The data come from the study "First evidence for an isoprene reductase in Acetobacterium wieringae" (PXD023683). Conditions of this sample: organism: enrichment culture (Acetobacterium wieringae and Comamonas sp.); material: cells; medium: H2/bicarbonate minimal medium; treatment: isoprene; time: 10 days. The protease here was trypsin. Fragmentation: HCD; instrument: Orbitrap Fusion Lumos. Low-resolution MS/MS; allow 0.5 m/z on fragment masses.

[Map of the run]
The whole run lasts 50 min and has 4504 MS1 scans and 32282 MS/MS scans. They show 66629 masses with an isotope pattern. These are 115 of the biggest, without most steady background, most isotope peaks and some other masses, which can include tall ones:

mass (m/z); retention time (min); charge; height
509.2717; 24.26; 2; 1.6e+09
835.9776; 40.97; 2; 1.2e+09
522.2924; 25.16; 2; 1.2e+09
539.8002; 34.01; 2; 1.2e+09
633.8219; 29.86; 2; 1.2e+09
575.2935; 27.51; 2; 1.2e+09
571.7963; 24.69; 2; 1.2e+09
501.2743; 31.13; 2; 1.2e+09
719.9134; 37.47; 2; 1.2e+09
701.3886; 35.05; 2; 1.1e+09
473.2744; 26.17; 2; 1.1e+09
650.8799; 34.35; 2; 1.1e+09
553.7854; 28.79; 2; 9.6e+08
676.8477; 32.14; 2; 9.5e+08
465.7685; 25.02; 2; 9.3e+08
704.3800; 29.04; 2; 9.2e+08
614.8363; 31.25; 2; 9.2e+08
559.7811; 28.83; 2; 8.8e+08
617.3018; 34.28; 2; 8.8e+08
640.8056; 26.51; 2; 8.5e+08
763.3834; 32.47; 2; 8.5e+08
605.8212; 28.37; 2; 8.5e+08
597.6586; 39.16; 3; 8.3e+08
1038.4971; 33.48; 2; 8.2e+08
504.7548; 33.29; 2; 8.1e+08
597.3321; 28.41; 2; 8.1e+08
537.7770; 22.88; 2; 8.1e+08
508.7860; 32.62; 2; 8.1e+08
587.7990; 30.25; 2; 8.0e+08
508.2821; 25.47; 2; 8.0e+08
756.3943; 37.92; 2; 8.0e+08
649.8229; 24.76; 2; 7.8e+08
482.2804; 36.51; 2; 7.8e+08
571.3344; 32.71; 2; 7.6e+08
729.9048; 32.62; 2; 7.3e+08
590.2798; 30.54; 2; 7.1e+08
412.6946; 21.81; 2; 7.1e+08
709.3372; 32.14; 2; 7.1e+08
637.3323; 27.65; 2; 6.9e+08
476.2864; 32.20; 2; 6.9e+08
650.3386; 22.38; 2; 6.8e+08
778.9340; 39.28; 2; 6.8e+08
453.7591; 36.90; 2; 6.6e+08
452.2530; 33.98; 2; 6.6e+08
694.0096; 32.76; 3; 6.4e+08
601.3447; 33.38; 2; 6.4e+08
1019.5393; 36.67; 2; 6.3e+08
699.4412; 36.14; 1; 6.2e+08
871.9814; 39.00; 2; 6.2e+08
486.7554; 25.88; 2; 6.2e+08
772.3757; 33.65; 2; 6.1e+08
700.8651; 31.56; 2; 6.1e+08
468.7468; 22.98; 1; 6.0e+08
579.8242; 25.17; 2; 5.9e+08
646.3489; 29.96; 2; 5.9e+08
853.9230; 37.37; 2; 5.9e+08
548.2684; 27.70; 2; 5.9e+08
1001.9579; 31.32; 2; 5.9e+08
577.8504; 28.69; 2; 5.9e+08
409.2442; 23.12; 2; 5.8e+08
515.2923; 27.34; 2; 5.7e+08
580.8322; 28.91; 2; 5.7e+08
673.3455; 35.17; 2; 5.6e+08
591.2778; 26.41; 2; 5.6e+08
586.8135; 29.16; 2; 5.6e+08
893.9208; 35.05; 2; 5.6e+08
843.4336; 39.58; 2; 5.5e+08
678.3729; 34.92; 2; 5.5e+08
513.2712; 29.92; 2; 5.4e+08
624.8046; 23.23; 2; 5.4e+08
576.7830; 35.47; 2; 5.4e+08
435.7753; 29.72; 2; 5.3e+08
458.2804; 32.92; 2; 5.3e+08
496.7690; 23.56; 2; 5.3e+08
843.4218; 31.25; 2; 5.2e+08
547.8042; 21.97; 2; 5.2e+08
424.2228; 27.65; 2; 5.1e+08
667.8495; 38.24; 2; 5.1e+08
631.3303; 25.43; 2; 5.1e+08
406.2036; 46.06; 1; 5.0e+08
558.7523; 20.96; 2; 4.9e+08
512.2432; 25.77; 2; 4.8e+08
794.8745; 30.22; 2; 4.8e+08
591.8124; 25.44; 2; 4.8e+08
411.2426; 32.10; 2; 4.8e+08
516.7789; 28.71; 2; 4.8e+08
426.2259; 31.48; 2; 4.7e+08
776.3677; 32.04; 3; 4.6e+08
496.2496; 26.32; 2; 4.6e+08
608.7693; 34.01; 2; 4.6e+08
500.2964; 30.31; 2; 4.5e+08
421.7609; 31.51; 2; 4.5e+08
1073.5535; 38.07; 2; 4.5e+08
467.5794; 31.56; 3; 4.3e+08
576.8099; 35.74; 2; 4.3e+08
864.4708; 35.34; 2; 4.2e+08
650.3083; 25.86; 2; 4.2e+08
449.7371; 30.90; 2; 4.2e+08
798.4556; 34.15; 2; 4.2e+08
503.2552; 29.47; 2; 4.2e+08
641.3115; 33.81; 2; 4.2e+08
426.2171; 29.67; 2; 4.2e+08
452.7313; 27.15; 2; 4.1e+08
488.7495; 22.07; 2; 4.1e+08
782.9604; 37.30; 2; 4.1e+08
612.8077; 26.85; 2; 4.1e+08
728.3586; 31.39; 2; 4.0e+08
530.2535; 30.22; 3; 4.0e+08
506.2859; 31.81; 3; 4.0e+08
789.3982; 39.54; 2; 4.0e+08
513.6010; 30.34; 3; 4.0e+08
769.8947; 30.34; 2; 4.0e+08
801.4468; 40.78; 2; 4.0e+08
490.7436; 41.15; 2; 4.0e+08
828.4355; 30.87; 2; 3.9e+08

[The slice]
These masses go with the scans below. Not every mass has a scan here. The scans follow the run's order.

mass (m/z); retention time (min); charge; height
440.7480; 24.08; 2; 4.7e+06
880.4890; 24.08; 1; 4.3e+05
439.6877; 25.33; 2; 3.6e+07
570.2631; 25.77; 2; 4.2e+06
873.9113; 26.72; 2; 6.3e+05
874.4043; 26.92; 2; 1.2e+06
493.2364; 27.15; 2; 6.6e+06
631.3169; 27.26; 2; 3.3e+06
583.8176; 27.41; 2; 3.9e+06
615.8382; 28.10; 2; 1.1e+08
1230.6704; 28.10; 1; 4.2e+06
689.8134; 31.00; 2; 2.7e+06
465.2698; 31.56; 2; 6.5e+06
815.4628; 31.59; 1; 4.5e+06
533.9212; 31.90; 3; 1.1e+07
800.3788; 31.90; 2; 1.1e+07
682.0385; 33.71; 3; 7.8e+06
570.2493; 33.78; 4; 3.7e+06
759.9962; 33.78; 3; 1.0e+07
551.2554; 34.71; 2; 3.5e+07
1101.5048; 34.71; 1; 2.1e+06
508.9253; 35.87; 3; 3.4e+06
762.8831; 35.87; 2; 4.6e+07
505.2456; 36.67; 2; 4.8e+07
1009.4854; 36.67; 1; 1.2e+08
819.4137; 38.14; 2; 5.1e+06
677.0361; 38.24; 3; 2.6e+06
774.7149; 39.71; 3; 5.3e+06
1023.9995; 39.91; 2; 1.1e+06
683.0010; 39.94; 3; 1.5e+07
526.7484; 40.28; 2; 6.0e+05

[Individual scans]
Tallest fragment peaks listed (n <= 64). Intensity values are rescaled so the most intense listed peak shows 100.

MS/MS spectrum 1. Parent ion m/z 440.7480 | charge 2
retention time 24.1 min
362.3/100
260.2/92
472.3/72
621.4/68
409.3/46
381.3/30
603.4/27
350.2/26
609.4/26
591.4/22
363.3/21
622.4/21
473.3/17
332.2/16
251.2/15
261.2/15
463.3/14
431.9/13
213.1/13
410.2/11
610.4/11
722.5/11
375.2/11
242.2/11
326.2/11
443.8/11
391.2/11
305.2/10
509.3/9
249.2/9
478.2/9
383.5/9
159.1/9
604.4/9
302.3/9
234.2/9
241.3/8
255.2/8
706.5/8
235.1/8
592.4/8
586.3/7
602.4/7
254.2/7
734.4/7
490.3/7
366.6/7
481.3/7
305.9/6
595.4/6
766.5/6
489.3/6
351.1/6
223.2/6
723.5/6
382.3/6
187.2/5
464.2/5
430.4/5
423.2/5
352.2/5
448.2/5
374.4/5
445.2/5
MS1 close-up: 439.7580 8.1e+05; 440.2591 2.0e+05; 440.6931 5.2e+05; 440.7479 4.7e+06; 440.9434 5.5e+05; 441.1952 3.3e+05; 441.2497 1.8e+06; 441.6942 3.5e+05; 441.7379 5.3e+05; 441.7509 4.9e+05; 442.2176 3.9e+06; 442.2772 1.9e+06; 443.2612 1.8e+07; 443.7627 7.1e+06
Best hit: GTIHPDIK
Reliability: 0.99
Lower-ranked matches: none found
Assignments:
  159.1 b2
  242.2 y2-H2O
  254.2 b3-H2O
  260.2 y2
  305.2 y5++
  375.2 y3
  391.2 b4-H2O
  409.3 b4
  410.2 b4 isotope
  431.9 precursor-H2O++
  472.3 y4
  473.3 y4 isotope
  591.4 y5-H2O
  603.4 b6-H2O
  604.4 b6-H2O isotope
  609.4 y5
  610.4 y5 isotope
  621.4 b6
  622.4 b6 isotope
  706.5 a7
  722.5 y6
  723.5 y6 isotope
  734.4 b7

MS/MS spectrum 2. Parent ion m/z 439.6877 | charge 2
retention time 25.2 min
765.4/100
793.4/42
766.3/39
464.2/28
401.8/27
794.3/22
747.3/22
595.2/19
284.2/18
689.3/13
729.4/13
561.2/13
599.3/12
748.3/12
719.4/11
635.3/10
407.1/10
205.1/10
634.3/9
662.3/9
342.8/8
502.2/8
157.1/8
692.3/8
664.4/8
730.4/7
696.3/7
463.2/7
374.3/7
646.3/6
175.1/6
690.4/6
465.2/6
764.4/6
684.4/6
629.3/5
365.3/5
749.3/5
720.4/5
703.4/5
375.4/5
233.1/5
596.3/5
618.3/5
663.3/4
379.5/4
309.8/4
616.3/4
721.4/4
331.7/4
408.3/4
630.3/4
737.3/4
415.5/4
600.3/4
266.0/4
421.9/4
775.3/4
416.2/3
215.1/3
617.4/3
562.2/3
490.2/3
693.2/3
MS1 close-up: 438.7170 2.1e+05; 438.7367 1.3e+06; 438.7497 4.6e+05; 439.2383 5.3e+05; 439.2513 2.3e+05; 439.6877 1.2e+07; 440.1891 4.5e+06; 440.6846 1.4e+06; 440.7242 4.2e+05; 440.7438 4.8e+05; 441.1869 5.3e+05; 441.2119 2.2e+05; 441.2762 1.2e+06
Best hit: not identified

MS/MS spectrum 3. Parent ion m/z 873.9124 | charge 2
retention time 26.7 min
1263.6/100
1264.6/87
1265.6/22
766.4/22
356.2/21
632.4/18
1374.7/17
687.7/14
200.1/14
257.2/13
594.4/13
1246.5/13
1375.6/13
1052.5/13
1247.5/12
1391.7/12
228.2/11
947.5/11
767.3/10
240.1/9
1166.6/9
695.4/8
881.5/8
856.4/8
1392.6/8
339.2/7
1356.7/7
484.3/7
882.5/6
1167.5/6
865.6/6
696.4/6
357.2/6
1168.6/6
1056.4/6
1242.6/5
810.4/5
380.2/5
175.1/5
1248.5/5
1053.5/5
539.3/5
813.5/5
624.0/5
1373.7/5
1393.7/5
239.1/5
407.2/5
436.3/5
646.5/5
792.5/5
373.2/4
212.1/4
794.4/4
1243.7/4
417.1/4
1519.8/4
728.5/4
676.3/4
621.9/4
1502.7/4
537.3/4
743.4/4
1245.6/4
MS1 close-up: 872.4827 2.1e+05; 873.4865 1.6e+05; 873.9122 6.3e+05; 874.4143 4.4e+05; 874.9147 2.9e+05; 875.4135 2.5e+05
Best hit: NLQQPNGNDATGTFNR
Reliability: 0.99
Lower-ranked matches: none found
Assignments:
  175.1 y1
  200.1 a2
  228.2 b2
  339.2 b3-NH3
  356.2 b3
  357.2 b3 isotope
  436.3 y3
  484.3 b4
  537.3 y4
  594.4 y5
  632.4 y12++
  695.4 y6 or b6
  766.4 y7
  767.3 y7 isotope
  881.5 y8
  1052.5 y10 or b10
  1166.6 y11
  1167.5 y11 isotope
  1245.6 y12-H2O
  1246.5 y12-NH3
  1247.5 y12-NH3 isotope
  1263.6 y12
  1264.6 y12 isotope
  1373.7 y13-H2O
  1374.7 y13-NH3
  1375.6 y13-NH3 isotope
  1391.7 y13
  1392.6 y13 isotope
  1502.7 y14-NH3
  1519.8 y14

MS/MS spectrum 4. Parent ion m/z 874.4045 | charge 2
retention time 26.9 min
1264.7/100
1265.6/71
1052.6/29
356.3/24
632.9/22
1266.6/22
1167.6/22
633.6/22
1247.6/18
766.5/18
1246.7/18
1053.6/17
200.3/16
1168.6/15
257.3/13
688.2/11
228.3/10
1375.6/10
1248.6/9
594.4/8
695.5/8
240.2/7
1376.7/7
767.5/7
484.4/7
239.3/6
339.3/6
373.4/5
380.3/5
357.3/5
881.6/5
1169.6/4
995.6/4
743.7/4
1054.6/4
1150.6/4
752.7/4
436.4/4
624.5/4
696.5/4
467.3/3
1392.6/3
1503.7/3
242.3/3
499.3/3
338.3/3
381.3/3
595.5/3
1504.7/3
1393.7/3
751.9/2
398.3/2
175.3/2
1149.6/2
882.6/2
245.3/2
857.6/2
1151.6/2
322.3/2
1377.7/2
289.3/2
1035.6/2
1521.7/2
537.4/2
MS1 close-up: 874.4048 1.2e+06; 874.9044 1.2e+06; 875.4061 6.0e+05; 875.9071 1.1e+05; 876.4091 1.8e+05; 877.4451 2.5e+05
Compared with scan 3, this peptide measures about 0.98 Da heavier. Shared peaks include that scan's b4, y1, y3, y4, y5, y7, y8 and y12++.
Best hit: NLQQPN(+0.98)GNDATGTFNR
Reliability: 0.95
Lower-ranked matches: none found
Assignments:
  175.3 y1
  200.3 a2
  228.3 b2
  289.3 y2
  338.3 b3-H2O
  339.3 b3-NH3
  356.3 b3
  357.3 b3 isotope
  436.4 y3
  467.3 b4-NH3
  484.4 b4
  537.4 y4
  594.4 y5
  595.5 y5 isotope
  632.9 y12++
  688.2 y13-H2O++
  695.5 y6
  766.5 y7
  767.5 y7 isotope
  881.6 y8
  882.6 y8 isotope
  995.6 y9
  1052.6 y10
  1053.6 b10
  1054.6 b10 isotope
  1149.6 y11-H2O
  1150.6 y11-NH3
  1151.6 y11-NH3 isotope
  1167.6 y11
  1168.6 y11 isotope
  1246.7 y12-H2O
  1247.6 y12-NH3
  1248.6 y12-NH3 isotope
  1264.7 y12
  1265.6 y12 isotope
  1375.6 y13-NH3
  1376.7 y13-NH3 isotope
  1392.6 y13
  1393.7 y13 isotope
  1503.7 y14-NH3
  1504.7 y14-NH3 isotope

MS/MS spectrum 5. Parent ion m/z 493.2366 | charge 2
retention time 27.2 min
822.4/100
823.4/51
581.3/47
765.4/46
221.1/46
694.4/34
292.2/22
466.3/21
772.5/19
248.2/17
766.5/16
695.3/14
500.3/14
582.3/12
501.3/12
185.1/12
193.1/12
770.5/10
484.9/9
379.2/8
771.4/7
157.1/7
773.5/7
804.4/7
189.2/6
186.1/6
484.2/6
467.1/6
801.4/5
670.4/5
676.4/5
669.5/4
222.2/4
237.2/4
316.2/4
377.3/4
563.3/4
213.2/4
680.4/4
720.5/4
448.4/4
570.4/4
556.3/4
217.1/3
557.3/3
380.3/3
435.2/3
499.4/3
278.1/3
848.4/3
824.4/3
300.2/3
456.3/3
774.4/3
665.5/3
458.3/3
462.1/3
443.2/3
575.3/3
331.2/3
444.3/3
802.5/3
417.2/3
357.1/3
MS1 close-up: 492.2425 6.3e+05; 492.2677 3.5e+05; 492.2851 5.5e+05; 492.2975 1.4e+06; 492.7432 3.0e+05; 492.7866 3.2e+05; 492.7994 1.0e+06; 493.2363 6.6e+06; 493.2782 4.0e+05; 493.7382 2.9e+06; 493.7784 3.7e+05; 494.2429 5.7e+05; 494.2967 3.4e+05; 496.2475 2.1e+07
Best hit: YGAIDSMTK
Reliability: 0.99
Lower-ranked matches: none found
Assignments:
  193.1 a2
  221.1 b2
  248.2 y2
  292.2 b3
  379.2 y3
  466.3 y4
  467.1 y4 isotope
  563.3 y5-H2O
  581.3 y5
  582.3 y5 isotope
  676.4 y6-H2O
  694.4 y6
  695.3 y6 isotope
  765.4 y7
  766.5 y7 isotope
  804.4 y8-H2O
  822.4 y8
  823.4 y8 isotope

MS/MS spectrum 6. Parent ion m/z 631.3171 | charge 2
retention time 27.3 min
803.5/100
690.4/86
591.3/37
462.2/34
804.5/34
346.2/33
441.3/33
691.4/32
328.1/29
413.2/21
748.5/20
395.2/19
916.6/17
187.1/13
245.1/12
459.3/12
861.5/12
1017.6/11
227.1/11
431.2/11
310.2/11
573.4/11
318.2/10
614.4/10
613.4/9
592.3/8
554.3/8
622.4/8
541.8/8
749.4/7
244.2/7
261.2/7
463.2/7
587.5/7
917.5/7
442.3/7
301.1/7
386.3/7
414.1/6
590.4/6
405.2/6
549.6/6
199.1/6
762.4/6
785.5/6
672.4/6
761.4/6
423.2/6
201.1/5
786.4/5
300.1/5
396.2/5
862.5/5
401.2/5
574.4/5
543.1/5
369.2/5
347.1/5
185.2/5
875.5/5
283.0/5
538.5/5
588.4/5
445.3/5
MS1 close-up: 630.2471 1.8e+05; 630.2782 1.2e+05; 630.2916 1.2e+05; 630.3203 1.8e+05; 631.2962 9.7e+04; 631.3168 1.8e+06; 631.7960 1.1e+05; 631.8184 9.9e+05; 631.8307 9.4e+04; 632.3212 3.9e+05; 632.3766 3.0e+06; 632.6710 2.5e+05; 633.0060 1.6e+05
Best hit: EDTIIVEGSGNK
Reliability: 0.99
Lower-ranked matches: none found
Assignments:
  227.1 b2-H2O
  244.2 y2-NH3
  245.1 b2
  261.2 y2
  300.1 y3-H2O
  301.1 y3-NH3
  318.2 y3 or a3
  328.1 b3-H2O
  346.2 b3
  405.2 y4
  431.2 a4
  441.3 b4-H2O
  442.3 b4-H2O isotope
  445.3 y5-NH3
  459.3 b4
  462.2 y5
  463.2 y5 isotope
  554.3 b5-H2O
  573.4 y6-H2O
  574.4 y6-H2O isotope
  591.3 y6
  592.3 y6 isotope
  622.4 precursor-H2O++
  672.4 y7-H2O
  690.4 y7
  691.4 y7 isotope
  785.5 y8-H2O
  803.5 y8
  804.5 y8 isotope
  916.6 y9
  917.5 y9 isotope
  1017.6 y10

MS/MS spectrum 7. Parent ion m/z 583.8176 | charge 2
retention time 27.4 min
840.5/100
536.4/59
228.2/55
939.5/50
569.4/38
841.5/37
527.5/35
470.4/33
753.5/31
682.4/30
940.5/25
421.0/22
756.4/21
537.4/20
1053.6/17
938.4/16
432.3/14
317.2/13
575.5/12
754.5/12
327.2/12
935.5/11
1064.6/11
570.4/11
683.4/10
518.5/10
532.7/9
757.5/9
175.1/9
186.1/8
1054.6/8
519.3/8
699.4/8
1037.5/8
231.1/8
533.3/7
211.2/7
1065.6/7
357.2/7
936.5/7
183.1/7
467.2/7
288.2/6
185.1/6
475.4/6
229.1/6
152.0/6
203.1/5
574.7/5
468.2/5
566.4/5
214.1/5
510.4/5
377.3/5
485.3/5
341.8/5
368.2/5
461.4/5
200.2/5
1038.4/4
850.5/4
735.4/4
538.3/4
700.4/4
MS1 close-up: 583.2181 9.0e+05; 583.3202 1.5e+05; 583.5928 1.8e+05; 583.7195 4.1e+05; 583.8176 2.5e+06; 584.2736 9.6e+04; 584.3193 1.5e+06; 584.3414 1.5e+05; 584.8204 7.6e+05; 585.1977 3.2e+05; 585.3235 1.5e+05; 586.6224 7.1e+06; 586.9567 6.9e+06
Best hit: INVSALHDAAR
Reliability: 0.99
Lower-ranked matches: none found
Assignments:
  175.1 y1
  200.2 a2
  211.2 b2-NH3
  228.2 b2
  317.2 y3
  327.2 b3
  341.8 y6++
  377.3 y7++
  421.0 y8++
  432.3 y4
  467.2 b5-H2O
  470.4 y9++
  485.3 b5
  518.5 y10-H2O++
  527.5 y10++
  569.4 y5
  570.4 y5 isotope
  682.4 y6
  683.4 y6 isotope
  753.5 y7
  754.5 y7 isotope
  840.5 y8
  841.5 y8 isotope
  850.5 b8
  939.5 y9
  940.5 y9 isotope
  1053.6 y10
  1054.6 y10 isotope

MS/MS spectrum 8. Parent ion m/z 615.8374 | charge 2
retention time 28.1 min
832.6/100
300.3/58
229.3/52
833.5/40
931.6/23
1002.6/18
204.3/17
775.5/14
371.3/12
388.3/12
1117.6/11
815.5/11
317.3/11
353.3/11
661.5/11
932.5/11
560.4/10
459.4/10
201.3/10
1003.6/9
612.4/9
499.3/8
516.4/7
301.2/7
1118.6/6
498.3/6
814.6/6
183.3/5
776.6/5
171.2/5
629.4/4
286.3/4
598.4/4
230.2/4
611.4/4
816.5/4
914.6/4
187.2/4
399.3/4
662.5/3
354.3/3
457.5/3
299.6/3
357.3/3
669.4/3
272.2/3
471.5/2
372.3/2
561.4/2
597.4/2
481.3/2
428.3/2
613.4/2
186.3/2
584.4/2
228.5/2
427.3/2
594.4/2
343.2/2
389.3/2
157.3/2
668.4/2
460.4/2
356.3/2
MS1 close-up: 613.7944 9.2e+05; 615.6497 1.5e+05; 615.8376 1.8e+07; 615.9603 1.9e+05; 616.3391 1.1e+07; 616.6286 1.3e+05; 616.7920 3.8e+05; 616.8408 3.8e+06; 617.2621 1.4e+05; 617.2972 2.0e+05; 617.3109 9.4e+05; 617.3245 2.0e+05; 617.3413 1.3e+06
Best hit: LDAVGNTTAAIGK
Reliability: 0.99
Lower-ranked matches: none found
Assignments:
  186.3 y2-H2O
  187.2 y2-NH3
  201.3 a2
  204.3 y2
  229.3 b2
  272.2 a3
  300.3 b3
  317.3 y3
  371.3 a4 or y4-NH3
  388.3 y4
  389.3 y4 isotope
  399.3 b4
  428.3 a5
  459.4 y5
  460.4 y5 isotope
  560.4 y6
  561.4 y6 isotope
  661.5 y7
  662.5 y7 isotope
  775.5 y8
  776.6 y8 isotope
  814.6 y9-H2O
  815.5 y9-NH3 or a9
  832.6 y9
  833.5 y9 isotope
  931.6 y10
  932.5 y10 isotope
  1002.6 y11
  1003.6 y11 isotope
  1117.6 y12
  1118.6 y12 isotope

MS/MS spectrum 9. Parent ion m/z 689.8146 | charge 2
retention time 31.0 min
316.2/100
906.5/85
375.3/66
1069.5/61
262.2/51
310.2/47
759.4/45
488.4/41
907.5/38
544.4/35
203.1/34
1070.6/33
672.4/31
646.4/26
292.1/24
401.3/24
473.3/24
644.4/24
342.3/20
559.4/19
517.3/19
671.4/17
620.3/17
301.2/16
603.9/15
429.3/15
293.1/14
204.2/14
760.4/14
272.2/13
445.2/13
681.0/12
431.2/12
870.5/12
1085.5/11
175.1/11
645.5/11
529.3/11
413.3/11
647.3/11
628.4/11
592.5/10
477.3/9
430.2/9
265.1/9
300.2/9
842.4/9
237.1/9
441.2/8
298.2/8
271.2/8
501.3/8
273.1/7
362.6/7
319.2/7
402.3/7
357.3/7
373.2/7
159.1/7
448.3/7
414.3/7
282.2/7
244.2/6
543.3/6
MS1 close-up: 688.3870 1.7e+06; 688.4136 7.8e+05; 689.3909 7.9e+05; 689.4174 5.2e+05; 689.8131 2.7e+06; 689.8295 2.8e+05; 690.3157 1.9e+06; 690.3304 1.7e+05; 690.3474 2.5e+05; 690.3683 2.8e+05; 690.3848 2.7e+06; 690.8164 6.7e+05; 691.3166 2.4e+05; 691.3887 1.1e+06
Best hit: GDHYFIEMNPR
Reliability: 0.99
Lower-ranked matches: none found
Assignments:
  175.1 y1
  272.2 y2
  282.2 a3
  292.1 b3-H2O
  310.2 b3
  445.2 a4
  473.3 b4
  517.3 y4
  603.9 y9++
  620.3 b5
  646.4 y5
  647.3 y5 isotope
  681.0 precursor-H2O++
  759.4 y6
  760.4 y6 isotope
  906.5 y7
  907.5 y7 isotope
  1069.5 y8
  1070.6 y8 isotope

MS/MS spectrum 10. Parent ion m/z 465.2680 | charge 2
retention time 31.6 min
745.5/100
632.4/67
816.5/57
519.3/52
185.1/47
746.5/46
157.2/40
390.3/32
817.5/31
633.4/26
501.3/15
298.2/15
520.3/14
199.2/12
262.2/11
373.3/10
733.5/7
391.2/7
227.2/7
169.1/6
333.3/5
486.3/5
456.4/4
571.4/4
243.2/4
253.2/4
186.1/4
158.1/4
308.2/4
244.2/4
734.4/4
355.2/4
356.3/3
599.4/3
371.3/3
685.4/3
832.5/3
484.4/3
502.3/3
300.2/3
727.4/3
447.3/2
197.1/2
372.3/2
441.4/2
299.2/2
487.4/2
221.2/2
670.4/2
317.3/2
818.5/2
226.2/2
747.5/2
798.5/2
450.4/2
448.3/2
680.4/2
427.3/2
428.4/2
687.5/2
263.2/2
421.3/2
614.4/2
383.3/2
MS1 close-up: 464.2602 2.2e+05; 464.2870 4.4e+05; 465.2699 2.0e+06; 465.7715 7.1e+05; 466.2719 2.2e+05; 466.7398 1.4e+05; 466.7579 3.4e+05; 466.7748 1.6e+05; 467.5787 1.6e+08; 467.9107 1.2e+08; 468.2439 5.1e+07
Best hit: LALLEGADK
Reliability: 0.99
Lower-ranked matches: none found
Assignments:
  157.2 a2
  185.1 b2
  262.2 y2
  298.2 b3
  333.3 y3
  373.3 y7++ or y4-NH3
  390.3 y4
  391.2 y4 isotope
  501.3 y5-H2O
  519.3 y5
  520.3 y5 isotope
  614.4 y6-H2O
  632.4 y6
  633.4 y6 isotope
  727.4 y7-H2O
  745.5 y7
  746.5 y7 isotope
  798.5 y8-H2O
  816.5 y8
  817.5 y8 isotope

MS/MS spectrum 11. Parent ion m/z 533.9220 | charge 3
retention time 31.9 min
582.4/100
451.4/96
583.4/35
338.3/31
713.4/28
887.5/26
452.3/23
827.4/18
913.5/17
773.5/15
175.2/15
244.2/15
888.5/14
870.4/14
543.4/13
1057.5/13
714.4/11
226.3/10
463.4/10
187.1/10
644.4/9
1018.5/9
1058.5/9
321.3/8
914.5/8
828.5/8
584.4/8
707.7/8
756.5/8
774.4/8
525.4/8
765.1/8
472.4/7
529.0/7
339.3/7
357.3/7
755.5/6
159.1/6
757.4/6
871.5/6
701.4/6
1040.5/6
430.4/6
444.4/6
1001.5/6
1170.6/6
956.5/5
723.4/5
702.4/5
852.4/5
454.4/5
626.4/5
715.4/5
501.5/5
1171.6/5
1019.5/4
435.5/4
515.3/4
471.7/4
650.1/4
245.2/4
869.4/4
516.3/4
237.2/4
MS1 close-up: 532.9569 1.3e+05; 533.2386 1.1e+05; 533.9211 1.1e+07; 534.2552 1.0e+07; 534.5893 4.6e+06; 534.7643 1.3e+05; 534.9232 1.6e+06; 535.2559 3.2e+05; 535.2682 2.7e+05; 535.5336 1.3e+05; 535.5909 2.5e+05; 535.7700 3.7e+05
Best hit: ADDKITENMMLYR
Reliability: 0.99
Lower-ranked matches: none found
Assignments:
  159.1 a2
  175.2 y1
  187.1 b2
  226.3 y3++
  321.3 y2-NH3
  338.3 y2
  357.3 y5++
  430.4 b4
  444.4 b8++
  451.4 y3
  452.3 y3 isotope
  515.3 a5
  525.4 b5-H2O
  543.4 b5
  582.4 y4
  583.4 y4 isotope
  626.4 b6-H2O
  644.4 b6
  650.1 y10++
  707.7 y11++
  713.4 y5
  714.4 y5 isotope
  755.5 b7-H2O
  765.1 y12++
  773.5 b7
  774.4 b7 isotope
  827.4 y6
  828.5 y6 isotope
  869.4 b8-H2O
  870.4 b8-NH3
  871.5 b8-NH3 isotope
  887.5 b8
  888.5 b8 isotope
  956.5 y7
  1001.5 b9-NH3
  1018.5 b9
  1019.5 b9 isotope
  1040.5 y8-NH3
  1057.5 y8
  1058.5 y8 isotope
  1170.6 y9
  1171.6 y9 isotope

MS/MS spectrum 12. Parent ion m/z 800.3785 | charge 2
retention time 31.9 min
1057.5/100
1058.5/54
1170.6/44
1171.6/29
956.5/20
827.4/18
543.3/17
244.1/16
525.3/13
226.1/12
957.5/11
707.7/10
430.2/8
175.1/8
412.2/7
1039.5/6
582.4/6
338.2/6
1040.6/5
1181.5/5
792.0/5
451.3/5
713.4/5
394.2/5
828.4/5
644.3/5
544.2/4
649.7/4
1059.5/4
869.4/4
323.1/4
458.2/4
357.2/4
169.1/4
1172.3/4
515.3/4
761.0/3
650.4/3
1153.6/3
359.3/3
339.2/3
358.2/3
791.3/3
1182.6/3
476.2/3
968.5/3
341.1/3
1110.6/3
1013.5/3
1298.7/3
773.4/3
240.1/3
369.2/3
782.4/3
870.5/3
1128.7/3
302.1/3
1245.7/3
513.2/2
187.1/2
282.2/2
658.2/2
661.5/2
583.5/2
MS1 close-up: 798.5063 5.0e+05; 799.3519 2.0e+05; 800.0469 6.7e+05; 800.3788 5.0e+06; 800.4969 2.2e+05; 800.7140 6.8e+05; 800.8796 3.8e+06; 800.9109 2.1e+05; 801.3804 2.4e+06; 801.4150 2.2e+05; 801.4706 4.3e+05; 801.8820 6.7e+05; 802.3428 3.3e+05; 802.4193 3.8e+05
The same neutral mass as scan 11, in a different charge state and at about the same time. Shared peaks include scan 11's y3, y4, y5, y6, y7, y8, y9 and y11++.
Best hit: ADDKITENMMLYR
Reliability: 0.99
Lower-ranked matches: none found
Assignments:
  169.1 b2-H2O
  175.1 y1
  187.1 b2
  302.1 b3
  338.2 y2
  412.2 b4-H2O
  430.2 b4
  451.3 y3
  515.3 a5
  525.3 b5-H2O
  543.3 b5
  544.2 b5 isotope
  582.4 y4
  583.5 y4 isotope
  644.3 b6
  707.7 y11++
  713.4 y5
  773.4 b7
  827.4 y6
  828.4 y6 isotope
  869.4 b8-H2O
  956.5 y7
  957.5 y7 isotope
  1039.5 y8-H2O
  1057.5 y8
  1058.5 y8 isotope
  1153.6 y9-NH3
  1170.6 y9
  1171.6 y9 isotope
  1245.7 b11-NH3
  1298.7 y10

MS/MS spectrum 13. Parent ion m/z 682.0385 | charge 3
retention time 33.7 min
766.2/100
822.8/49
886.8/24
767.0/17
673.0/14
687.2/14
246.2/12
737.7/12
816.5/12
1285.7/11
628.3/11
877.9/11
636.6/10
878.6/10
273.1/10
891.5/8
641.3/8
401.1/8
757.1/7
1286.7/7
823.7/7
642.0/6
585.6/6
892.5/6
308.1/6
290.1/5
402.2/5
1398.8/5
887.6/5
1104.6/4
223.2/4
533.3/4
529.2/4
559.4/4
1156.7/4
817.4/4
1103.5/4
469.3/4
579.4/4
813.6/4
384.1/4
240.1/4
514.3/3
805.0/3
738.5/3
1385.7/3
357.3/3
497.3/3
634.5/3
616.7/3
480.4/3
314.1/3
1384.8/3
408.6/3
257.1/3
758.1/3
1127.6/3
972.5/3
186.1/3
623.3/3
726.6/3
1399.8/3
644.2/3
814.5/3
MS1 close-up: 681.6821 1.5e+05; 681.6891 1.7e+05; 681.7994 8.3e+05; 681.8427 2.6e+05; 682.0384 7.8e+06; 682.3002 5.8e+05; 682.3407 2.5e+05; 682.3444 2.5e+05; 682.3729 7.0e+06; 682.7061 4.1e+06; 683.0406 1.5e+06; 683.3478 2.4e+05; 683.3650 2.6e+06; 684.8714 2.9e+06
Best hit: SGQQLGTTGSGLRLEALEVK
Reliability: 0.90
Lower-ranked matches: none found
Assignments:
  246.2 y2
  273.1 b3
  357.3 y3-H2O
  384.1 b4-NH3
  401.1 b4
  497.3 b5-NH3
  514.3 b5
  559.4 y5
  636.6 y12++
  687.2 y13++
  737.7 y14++
  766.2 y15++
  822.8 y16++
  877.9 y17-H2O++ or y17-NH3++
  886.8 y17++
  1127.6 y10

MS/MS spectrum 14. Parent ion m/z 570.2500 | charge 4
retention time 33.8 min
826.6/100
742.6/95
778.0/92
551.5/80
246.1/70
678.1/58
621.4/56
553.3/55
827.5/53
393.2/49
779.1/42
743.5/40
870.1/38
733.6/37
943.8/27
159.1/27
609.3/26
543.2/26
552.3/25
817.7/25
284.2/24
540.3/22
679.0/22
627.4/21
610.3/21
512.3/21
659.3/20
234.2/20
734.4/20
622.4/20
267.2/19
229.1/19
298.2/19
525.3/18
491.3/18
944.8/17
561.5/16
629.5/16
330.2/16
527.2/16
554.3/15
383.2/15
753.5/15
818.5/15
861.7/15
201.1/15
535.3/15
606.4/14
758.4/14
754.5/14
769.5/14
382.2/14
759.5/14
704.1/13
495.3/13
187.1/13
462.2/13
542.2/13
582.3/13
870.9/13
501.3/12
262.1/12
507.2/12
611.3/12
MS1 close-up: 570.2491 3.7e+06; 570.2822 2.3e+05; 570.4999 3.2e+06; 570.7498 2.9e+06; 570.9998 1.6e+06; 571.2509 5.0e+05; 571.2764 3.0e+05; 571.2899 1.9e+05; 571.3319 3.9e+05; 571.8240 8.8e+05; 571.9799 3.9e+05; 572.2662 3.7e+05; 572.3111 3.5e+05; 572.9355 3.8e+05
Best hit: MNFFSPAEICDNM(+15.99)VKGCNNK
Reliability: 0.99
Lower-ranked matches: none found
Assignments:
  229.1 b2-NH3
  246.1 b2
  393.2 b3
  512.3 y9++ or a4
  535.3 y5
  540.3 b4
  551.5 y15+++
  609.3 b5-H2O
  621.4 y11++
  627.4 b5
  678.1 y12++
  742.6 y13++
  778.0 y14++
  826.6 y15++
  870.1 y16++

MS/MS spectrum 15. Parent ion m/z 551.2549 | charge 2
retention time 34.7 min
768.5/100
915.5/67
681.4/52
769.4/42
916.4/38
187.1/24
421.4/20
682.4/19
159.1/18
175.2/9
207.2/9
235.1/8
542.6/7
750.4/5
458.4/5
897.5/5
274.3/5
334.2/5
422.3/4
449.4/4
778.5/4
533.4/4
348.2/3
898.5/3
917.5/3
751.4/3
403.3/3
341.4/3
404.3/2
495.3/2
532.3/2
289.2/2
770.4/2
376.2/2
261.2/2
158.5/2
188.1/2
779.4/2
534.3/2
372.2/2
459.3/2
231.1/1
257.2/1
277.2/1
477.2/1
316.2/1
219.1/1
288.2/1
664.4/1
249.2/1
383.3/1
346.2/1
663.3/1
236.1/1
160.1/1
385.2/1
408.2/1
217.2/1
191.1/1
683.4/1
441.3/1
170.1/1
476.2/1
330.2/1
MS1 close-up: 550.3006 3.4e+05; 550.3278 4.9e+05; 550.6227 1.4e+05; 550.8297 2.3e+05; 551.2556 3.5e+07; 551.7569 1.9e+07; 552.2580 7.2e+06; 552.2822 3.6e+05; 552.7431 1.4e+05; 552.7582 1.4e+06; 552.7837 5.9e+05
Best hit: GEFSMEFVR
Reliability: 0.99
Lower-ranked matches: none found
Assignments:
  159.1 a2
  175.2 y1
  187.1 b2
  274.3 y2
  334.2 b3
  341.4 y5++
  421.4 y3
  422.3 y3 isotope
  449.4 y7-H2O++
  458.4 y7++
  532.3 y4-H2O
  533.4 y4-NH3
  542.6 precursor-H2O++
  681.4 y5
  682.4 y5 isotope
  750.4 y6-H2O
  768.5 y6
  769.4 y6 isotope
  897.5 y7-H2O
  915.5 y7
  916.4 y7 isotope

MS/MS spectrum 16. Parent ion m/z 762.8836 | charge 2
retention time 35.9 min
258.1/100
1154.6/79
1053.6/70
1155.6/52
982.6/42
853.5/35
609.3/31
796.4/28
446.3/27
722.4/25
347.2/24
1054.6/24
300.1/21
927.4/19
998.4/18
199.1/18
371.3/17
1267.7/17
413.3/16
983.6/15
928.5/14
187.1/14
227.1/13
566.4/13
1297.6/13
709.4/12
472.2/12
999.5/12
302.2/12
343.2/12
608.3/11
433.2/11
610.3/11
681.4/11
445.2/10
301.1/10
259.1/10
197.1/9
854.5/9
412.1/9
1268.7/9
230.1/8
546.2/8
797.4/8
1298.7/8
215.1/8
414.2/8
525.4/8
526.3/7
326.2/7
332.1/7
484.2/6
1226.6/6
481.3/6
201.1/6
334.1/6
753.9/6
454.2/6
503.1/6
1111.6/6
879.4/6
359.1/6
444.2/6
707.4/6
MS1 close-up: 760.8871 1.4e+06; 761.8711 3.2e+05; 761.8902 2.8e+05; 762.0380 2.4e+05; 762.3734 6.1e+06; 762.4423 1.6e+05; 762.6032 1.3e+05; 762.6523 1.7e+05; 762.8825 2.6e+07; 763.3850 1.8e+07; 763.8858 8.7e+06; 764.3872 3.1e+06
Best hit: AGEITAEMIYVAEK
Reliability: 0.99
Lower-ranked matches: none found
Assignments:
  230.1 a3
  258.1 b3
  343.2 a4
  347.2 y3
  371.3 b4
  444.2 a5
  446.3 y4
  454.2 b5-H2O
  472.2 b5
  525.4 b6-H2O
  609.3 y5
  610.3 y5 isotope
  722.4 y6
  753.9 precursor-H2O++
  853.5 y7
  854.5 y7 isotope
  982.6 y8
  983.6 y8 isotope
  1053.6 y9
  1054.6 y9 isotope
  1154.6 y10
  1155.6 y10 isotope
  1267.7 y11
  1268.7 y11 isotope

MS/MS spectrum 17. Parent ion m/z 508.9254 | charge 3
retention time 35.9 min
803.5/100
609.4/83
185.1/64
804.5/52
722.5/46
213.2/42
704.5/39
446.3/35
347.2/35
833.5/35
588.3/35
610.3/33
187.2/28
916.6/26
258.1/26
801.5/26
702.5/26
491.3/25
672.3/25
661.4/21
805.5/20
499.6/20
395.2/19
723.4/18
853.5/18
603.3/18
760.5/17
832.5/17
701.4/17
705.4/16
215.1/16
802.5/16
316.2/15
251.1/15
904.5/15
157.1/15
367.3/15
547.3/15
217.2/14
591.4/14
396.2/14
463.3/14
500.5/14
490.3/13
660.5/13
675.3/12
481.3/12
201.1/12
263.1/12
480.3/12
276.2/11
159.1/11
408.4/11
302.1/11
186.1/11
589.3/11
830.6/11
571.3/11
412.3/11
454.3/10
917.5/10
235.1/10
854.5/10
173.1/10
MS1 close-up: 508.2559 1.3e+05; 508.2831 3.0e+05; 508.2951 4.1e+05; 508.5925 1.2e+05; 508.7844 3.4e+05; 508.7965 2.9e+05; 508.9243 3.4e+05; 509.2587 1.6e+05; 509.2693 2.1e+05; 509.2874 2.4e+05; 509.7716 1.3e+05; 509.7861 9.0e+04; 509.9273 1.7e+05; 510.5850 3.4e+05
Same neutral mass as scan 16, at another charge and at about the same time. The peaks in common include scan 16's b3, y3, y4, y5, y6 and y7.
Best hit: AGEITAEMIYVAEK
Reliability: 0.99
Lower-ranked matches: none found
Assignments:
  258.1 b3
  276.2 y2
  347.2 y3
  446.3 y4
  454.3 b5-H2O
  591.4 y5-H2O
  609.4 y5
  610.3 y5 isotope
  672.3 b7
  704.5 y6-H2O
  722.5 y6
  723.4 y6 isotope
  803.5 b8
  804.5 b8 isotope
  853.5 y7
  854.5 y7 isotope
  916.6 b9
  917.5 b9 isotope

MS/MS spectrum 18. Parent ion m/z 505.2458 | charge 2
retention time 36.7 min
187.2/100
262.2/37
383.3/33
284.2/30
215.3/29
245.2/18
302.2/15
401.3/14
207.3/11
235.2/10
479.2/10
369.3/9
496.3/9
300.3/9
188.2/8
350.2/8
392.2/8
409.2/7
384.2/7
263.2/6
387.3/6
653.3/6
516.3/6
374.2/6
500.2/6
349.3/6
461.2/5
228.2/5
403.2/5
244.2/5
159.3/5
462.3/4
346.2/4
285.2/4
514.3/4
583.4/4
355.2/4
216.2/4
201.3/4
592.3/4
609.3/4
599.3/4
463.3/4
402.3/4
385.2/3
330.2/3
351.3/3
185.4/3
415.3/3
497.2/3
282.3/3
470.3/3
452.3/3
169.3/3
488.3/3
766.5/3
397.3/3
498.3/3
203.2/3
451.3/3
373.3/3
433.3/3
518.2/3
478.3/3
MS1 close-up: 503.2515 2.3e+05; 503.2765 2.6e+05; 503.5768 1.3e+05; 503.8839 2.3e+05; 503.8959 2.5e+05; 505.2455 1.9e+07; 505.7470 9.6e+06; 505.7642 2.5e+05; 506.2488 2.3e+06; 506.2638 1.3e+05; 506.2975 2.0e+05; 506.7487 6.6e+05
Best hit: DVSVISFNE
Reliability: 0.99
Lower-ranked matches: none found
Assignments:
  187.2 a2
  215.3 b2
  244.2 y2-H2O
  245.2 y2-NH3
  262.2 y2
  284.2 b3-H2O
  302.2 b3
  373.3 a4
  383.3 b4-H2O
  384.2 b4-H2O isotope
  392.2 y3-NH3
  401.3 b4
  402.3 b4 isotope
  409.2 y3
  478.3 y4-H2O
  479.2 y4-NH3
  514.3 b5
  583.4 b6-H2O
  592.3 y5-NH3
  609.3 y5

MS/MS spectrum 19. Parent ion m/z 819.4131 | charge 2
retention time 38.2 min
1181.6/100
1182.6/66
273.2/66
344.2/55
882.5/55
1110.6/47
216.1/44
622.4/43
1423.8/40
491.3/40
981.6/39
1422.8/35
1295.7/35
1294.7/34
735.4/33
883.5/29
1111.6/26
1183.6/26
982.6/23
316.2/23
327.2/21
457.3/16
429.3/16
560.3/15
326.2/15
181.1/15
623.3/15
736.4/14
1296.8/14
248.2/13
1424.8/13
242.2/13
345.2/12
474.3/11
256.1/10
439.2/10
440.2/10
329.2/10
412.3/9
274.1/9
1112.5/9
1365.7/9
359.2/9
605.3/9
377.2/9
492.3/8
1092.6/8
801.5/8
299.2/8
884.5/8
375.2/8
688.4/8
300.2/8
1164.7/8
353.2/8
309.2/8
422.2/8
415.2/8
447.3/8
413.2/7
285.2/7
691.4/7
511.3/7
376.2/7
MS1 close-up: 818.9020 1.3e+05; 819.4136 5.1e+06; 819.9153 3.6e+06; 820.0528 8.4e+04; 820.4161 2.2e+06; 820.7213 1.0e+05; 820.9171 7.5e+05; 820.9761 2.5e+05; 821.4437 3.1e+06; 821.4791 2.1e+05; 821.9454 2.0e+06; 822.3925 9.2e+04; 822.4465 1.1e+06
Best hit: SQGAIAEVFLMNETK
Reliability: 0.99
Lower-ranked matches: none found
Assignments:
  216.1 b2
  248.2 y2
  256.1 b3-NH3
  273.2 b3
  316.2 a4
  326.2 b4-H2O
  327.2 b4-NH3
  344.2 b4
  359.2 y3-H2O
  377.2 y3
  429.3 a5
  439.2 b5-H2O
  457.3 b5
  474.3 y4-NH3
  491.3 y4
  492.3 y4 isotope
  511.3 b6-NH3
  605.3 y5-NH3
  622.4 y5
  623.3 y5 isotope
  735.4 y6
  736.4 y6 isotope
  882.5 y7
  883.5 y7 isotope
  981.6 y8
  982.6 y8 isotope
  1092.6 y9-H2O
  1110.6 y9
  1111.6 y9 isotope
  1164.7 y10-NH3
  1181.6 y10
  1182.6 y10 isotope
  1294.7 y11
  1365.7 y12
  1422.8 y13

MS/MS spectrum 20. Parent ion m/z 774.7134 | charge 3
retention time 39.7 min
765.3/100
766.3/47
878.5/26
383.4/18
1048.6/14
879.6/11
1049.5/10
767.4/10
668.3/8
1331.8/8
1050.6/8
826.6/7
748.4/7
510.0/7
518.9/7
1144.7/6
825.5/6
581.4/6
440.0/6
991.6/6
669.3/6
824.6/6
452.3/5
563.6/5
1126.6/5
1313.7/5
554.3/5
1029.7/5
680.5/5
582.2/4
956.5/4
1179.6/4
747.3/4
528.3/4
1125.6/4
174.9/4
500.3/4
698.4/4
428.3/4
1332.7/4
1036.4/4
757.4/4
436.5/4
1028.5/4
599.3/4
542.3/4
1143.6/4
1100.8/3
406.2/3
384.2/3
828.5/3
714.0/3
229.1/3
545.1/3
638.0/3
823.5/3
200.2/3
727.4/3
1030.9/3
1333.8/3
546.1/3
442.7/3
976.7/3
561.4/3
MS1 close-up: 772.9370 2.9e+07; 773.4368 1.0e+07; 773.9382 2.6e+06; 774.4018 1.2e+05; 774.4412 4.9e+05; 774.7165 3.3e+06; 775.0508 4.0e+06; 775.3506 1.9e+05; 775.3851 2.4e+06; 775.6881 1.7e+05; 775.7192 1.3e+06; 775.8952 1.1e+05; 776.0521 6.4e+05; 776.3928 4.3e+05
Best hit: not identified

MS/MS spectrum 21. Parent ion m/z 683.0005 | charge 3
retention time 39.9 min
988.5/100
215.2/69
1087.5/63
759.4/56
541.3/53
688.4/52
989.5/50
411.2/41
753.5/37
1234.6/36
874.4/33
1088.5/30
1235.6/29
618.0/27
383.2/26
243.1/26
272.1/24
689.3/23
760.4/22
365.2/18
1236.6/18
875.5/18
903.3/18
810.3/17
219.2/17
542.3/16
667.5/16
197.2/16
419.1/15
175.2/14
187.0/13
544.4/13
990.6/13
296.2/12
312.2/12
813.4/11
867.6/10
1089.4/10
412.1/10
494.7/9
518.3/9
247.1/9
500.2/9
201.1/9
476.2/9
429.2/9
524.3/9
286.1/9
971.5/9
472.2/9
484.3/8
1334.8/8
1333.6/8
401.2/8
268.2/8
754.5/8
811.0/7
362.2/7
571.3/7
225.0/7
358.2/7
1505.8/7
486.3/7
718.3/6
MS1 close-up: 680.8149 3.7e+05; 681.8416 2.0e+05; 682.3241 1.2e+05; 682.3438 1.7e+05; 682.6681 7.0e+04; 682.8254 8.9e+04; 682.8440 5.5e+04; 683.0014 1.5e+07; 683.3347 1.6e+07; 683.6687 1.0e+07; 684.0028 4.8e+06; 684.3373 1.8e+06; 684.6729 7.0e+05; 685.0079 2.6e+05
Best hit: ELADLGDVFVNDAFGTAHR
Reliability: 0.99
Lower-ranked matches: none found
Assignments:
  175.2 y1
  215.2 a2
  225.0 b2-H2O
  243.1 b2
  286.1 a3
  296.2 b3-H2O
  312.2 y2
  365.2 y3-H2O
  383.2 y3
  411.2 b4-H2O
  412.1 b4-H2O isotope
  429.2 b4
  484.3 y4
  494.7 y9++
  524.3 b5-H2O or y5-NH3
  541.3 y5
  544.4 y10++
  571.3 a6
  618.0 y11++
  667.5 y12++
  688.4 y6
  689.3 y6 isotope
  753.5 y14++
  759.4 y7
  760.4 y7 isotope
  810.3 y15++
  813.4 b8
  867.6 y16++
  874.4 y8
  875.5 y8 isotope
  903.3 y17++
  971.5 y9-NH3
  988.5 y9
  989.5 y9 isotope
  1087.5 y10
  1088.5 y10 isotope
  1234.6 y11
  1235.6 y11 isotope
  1333.6 y12
  1334.8 y12 isotope
  1505.8 y14

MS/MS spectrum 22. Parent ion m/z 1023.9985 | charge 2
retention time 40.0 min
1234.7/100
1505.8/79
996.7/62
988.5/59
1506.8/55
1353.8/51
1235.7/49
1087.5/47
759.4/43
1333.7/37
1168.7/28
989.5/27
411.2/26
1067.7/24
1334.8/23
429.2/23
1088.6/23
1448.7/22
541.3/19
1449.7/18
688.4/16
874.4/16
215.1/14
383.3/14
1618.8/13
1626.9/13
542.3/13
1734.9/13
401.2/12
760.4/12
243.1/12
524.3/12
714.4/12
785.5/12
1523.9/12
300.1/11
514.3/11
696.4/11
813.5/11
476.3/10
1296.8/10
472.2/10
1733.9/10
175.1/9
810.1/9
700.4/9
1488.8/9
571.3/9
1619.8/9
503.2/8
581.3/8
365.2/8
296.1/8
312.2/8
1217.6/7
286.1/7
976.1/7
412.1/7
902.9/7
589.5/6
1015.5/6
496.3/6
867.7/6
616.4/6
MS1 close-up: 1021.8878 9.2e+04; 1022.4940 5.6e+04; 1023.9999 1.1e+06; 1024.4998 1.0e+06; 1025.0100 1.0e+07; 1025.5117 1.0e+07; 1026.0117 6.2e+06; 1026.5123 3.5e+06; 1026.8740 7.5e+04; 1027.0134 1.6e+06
Same neutral mass as scan 21, in a different charge state and at about the same time. Shared peaks include that scan's y9, y10, y11, y12, y14, y15++, y16++ and y17++.
Best hit: ELADLGDVFVNDAFGTAHR
Reliability: 0.99
Lower-ranked matches: none found
Assignments:
  175.1 y1
  215.1 a2
  243.1 b2
  286.1 a3
  296.1 b3-H2O
  312.2 y2
  365.2 y3-H2O
  383.3 y3
  401.2 a4
  411.2 b4-H2O
  412.1 b4-H2O isotope
  429.2 b4
  514.3 a5
  524.3 b5-H2O or y5-NH3
  541.3 y5
  542.3 b5
  571.3 a6
  581.3 b6-H2O
  688.4 y6
  696.4 b7-H2O
  714.4 b7
  759.4 y7
  760.4 y7 isotope
  785.5 a8
  810.1 y15++
  813.5 b8
  867.7 y16++
  874.4 y8
  902.9 y17++
  988.5 y9
  989.5 y9 isotope
  1087.5 y10
  1088.6 y10 isotope
  1217.6 y11-NH3
  1234.7 y11
  1235.7 y11 isotope
  1333.7 y12
  1334.8 y12 isotope
  1448.7 y13
  1449.7 y13 isotope
  1488.8 b14-H2O
  1505.8 y14
  1618.8 y15
  1619.8 y15 isotope
  1733.9 y16
  1734.9 y16 isotope

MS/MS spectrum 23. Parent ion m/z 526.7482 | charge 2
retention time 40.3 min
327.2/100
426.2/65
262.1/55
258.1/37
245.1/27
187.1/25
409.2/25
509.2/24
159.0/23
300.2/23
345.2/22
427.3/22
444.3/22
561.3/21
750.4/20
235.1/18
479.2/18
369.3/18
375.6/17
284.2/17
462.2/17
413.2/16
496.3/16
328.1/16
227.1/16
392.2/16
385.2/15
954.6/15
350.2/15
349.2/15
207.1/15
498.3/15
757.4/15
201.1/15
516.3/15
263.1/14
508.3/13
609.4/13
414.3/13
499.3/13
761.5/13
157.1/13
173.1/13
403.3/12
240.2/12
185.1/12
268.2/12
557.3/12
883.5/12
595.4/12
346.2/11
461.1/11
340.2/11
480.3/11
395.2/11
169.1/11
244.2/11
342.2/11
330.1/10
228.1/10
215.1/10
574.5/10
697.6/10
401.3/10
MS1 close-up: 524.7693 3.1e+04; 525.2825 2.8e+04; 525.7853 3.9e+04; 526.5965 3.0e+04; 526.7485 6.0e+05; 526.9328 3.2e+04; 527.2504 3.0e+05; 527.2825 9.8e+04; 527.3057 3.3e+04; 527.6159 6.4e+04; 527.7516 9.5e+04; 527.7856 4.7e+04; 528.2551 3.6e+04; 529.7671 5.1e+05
Relative to scan 18, this peptide measures about 43.00 Da heavier. Recurring here: that scan's y2, y3 and y5. Moved by the same mass: that scan's b2 to 258.1, b3 to 345.2, b4 to 444.3, b5 to 557.3.
Best hit: (+43.01)-DVSVISFNE
Reliability: 0.90
Lower-ranked matches: none found
Assignments:
  159.0 b1
  240.2 b2-H2O
  245.1 y2-NH3
  258.1 b2
  262.1 y2
  327.2 b3-H2O
  345.2 b3
  392.2 y3-NH3
  409.2 y3
  426.2 b4-H2O
  427.3 b4-H2O isotope
  444.3 b4
  479.2 y4-NH3
  496.3 y4
  557.3 b5
  609.4 y5

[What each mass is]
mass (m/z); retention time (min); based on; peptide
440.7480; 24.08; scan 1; GTIHPDIK
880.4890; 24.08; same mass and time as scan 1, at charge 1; GTIHPDIK
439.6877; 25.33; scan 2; unassigned
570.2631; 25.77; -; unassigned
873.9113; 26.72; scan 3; NLQQPNGNDATGTFNR
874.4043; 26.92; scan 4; NLQQPN(+0.98)GNDATGTFNR
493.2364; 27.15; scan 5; YGAIDSMTK
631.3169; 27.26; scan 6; EDTIIVEGSGNK
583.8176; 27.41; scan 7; INVSALHDAAR
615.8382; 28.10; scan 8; LDAVGNTTAAIGK
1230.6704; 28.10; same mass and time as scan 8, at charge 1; LDAVGNTTAAIGK
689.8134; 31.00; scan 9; GDHYFIEMNPR
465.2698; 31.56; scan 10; LALLEGADK
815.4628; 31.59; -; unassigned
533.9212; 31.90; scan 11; ADDKITENMMLYR
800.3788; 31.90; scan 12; ADDKITENMMLYR
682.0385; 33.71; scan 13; SGQQLGTTGSGLRLEALEVK
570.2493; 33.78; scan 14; MNFFSPAEICDNM(+15.99)VKGCNNK
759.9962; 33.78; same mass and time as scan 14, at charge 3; MNFFSPAEICDNM(+15.99)VKGCNNK
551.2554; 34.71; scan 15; GEFSMEFVR
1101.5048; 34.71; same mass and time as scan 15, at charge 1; GEFSMEFVR
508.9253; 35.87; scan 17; AGEITAEMIYVAEK
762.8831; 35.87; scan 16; AGEITAEMIYVAEK
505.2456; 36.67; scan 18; DVSVISFNE
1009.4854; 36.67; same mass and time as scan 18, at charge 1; DVSVISFNE
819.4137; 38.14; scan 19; SQGAIAEVFLMNETK
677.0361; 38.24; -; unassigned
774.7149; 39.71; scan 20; unassigned
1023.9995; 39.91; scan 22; ELADLGDVFVNDAFGTAHR
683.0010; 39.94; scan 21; ELADLGDVFVNDAFGTAHR
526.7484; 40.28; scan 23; (+43.01)-DVSVISFNE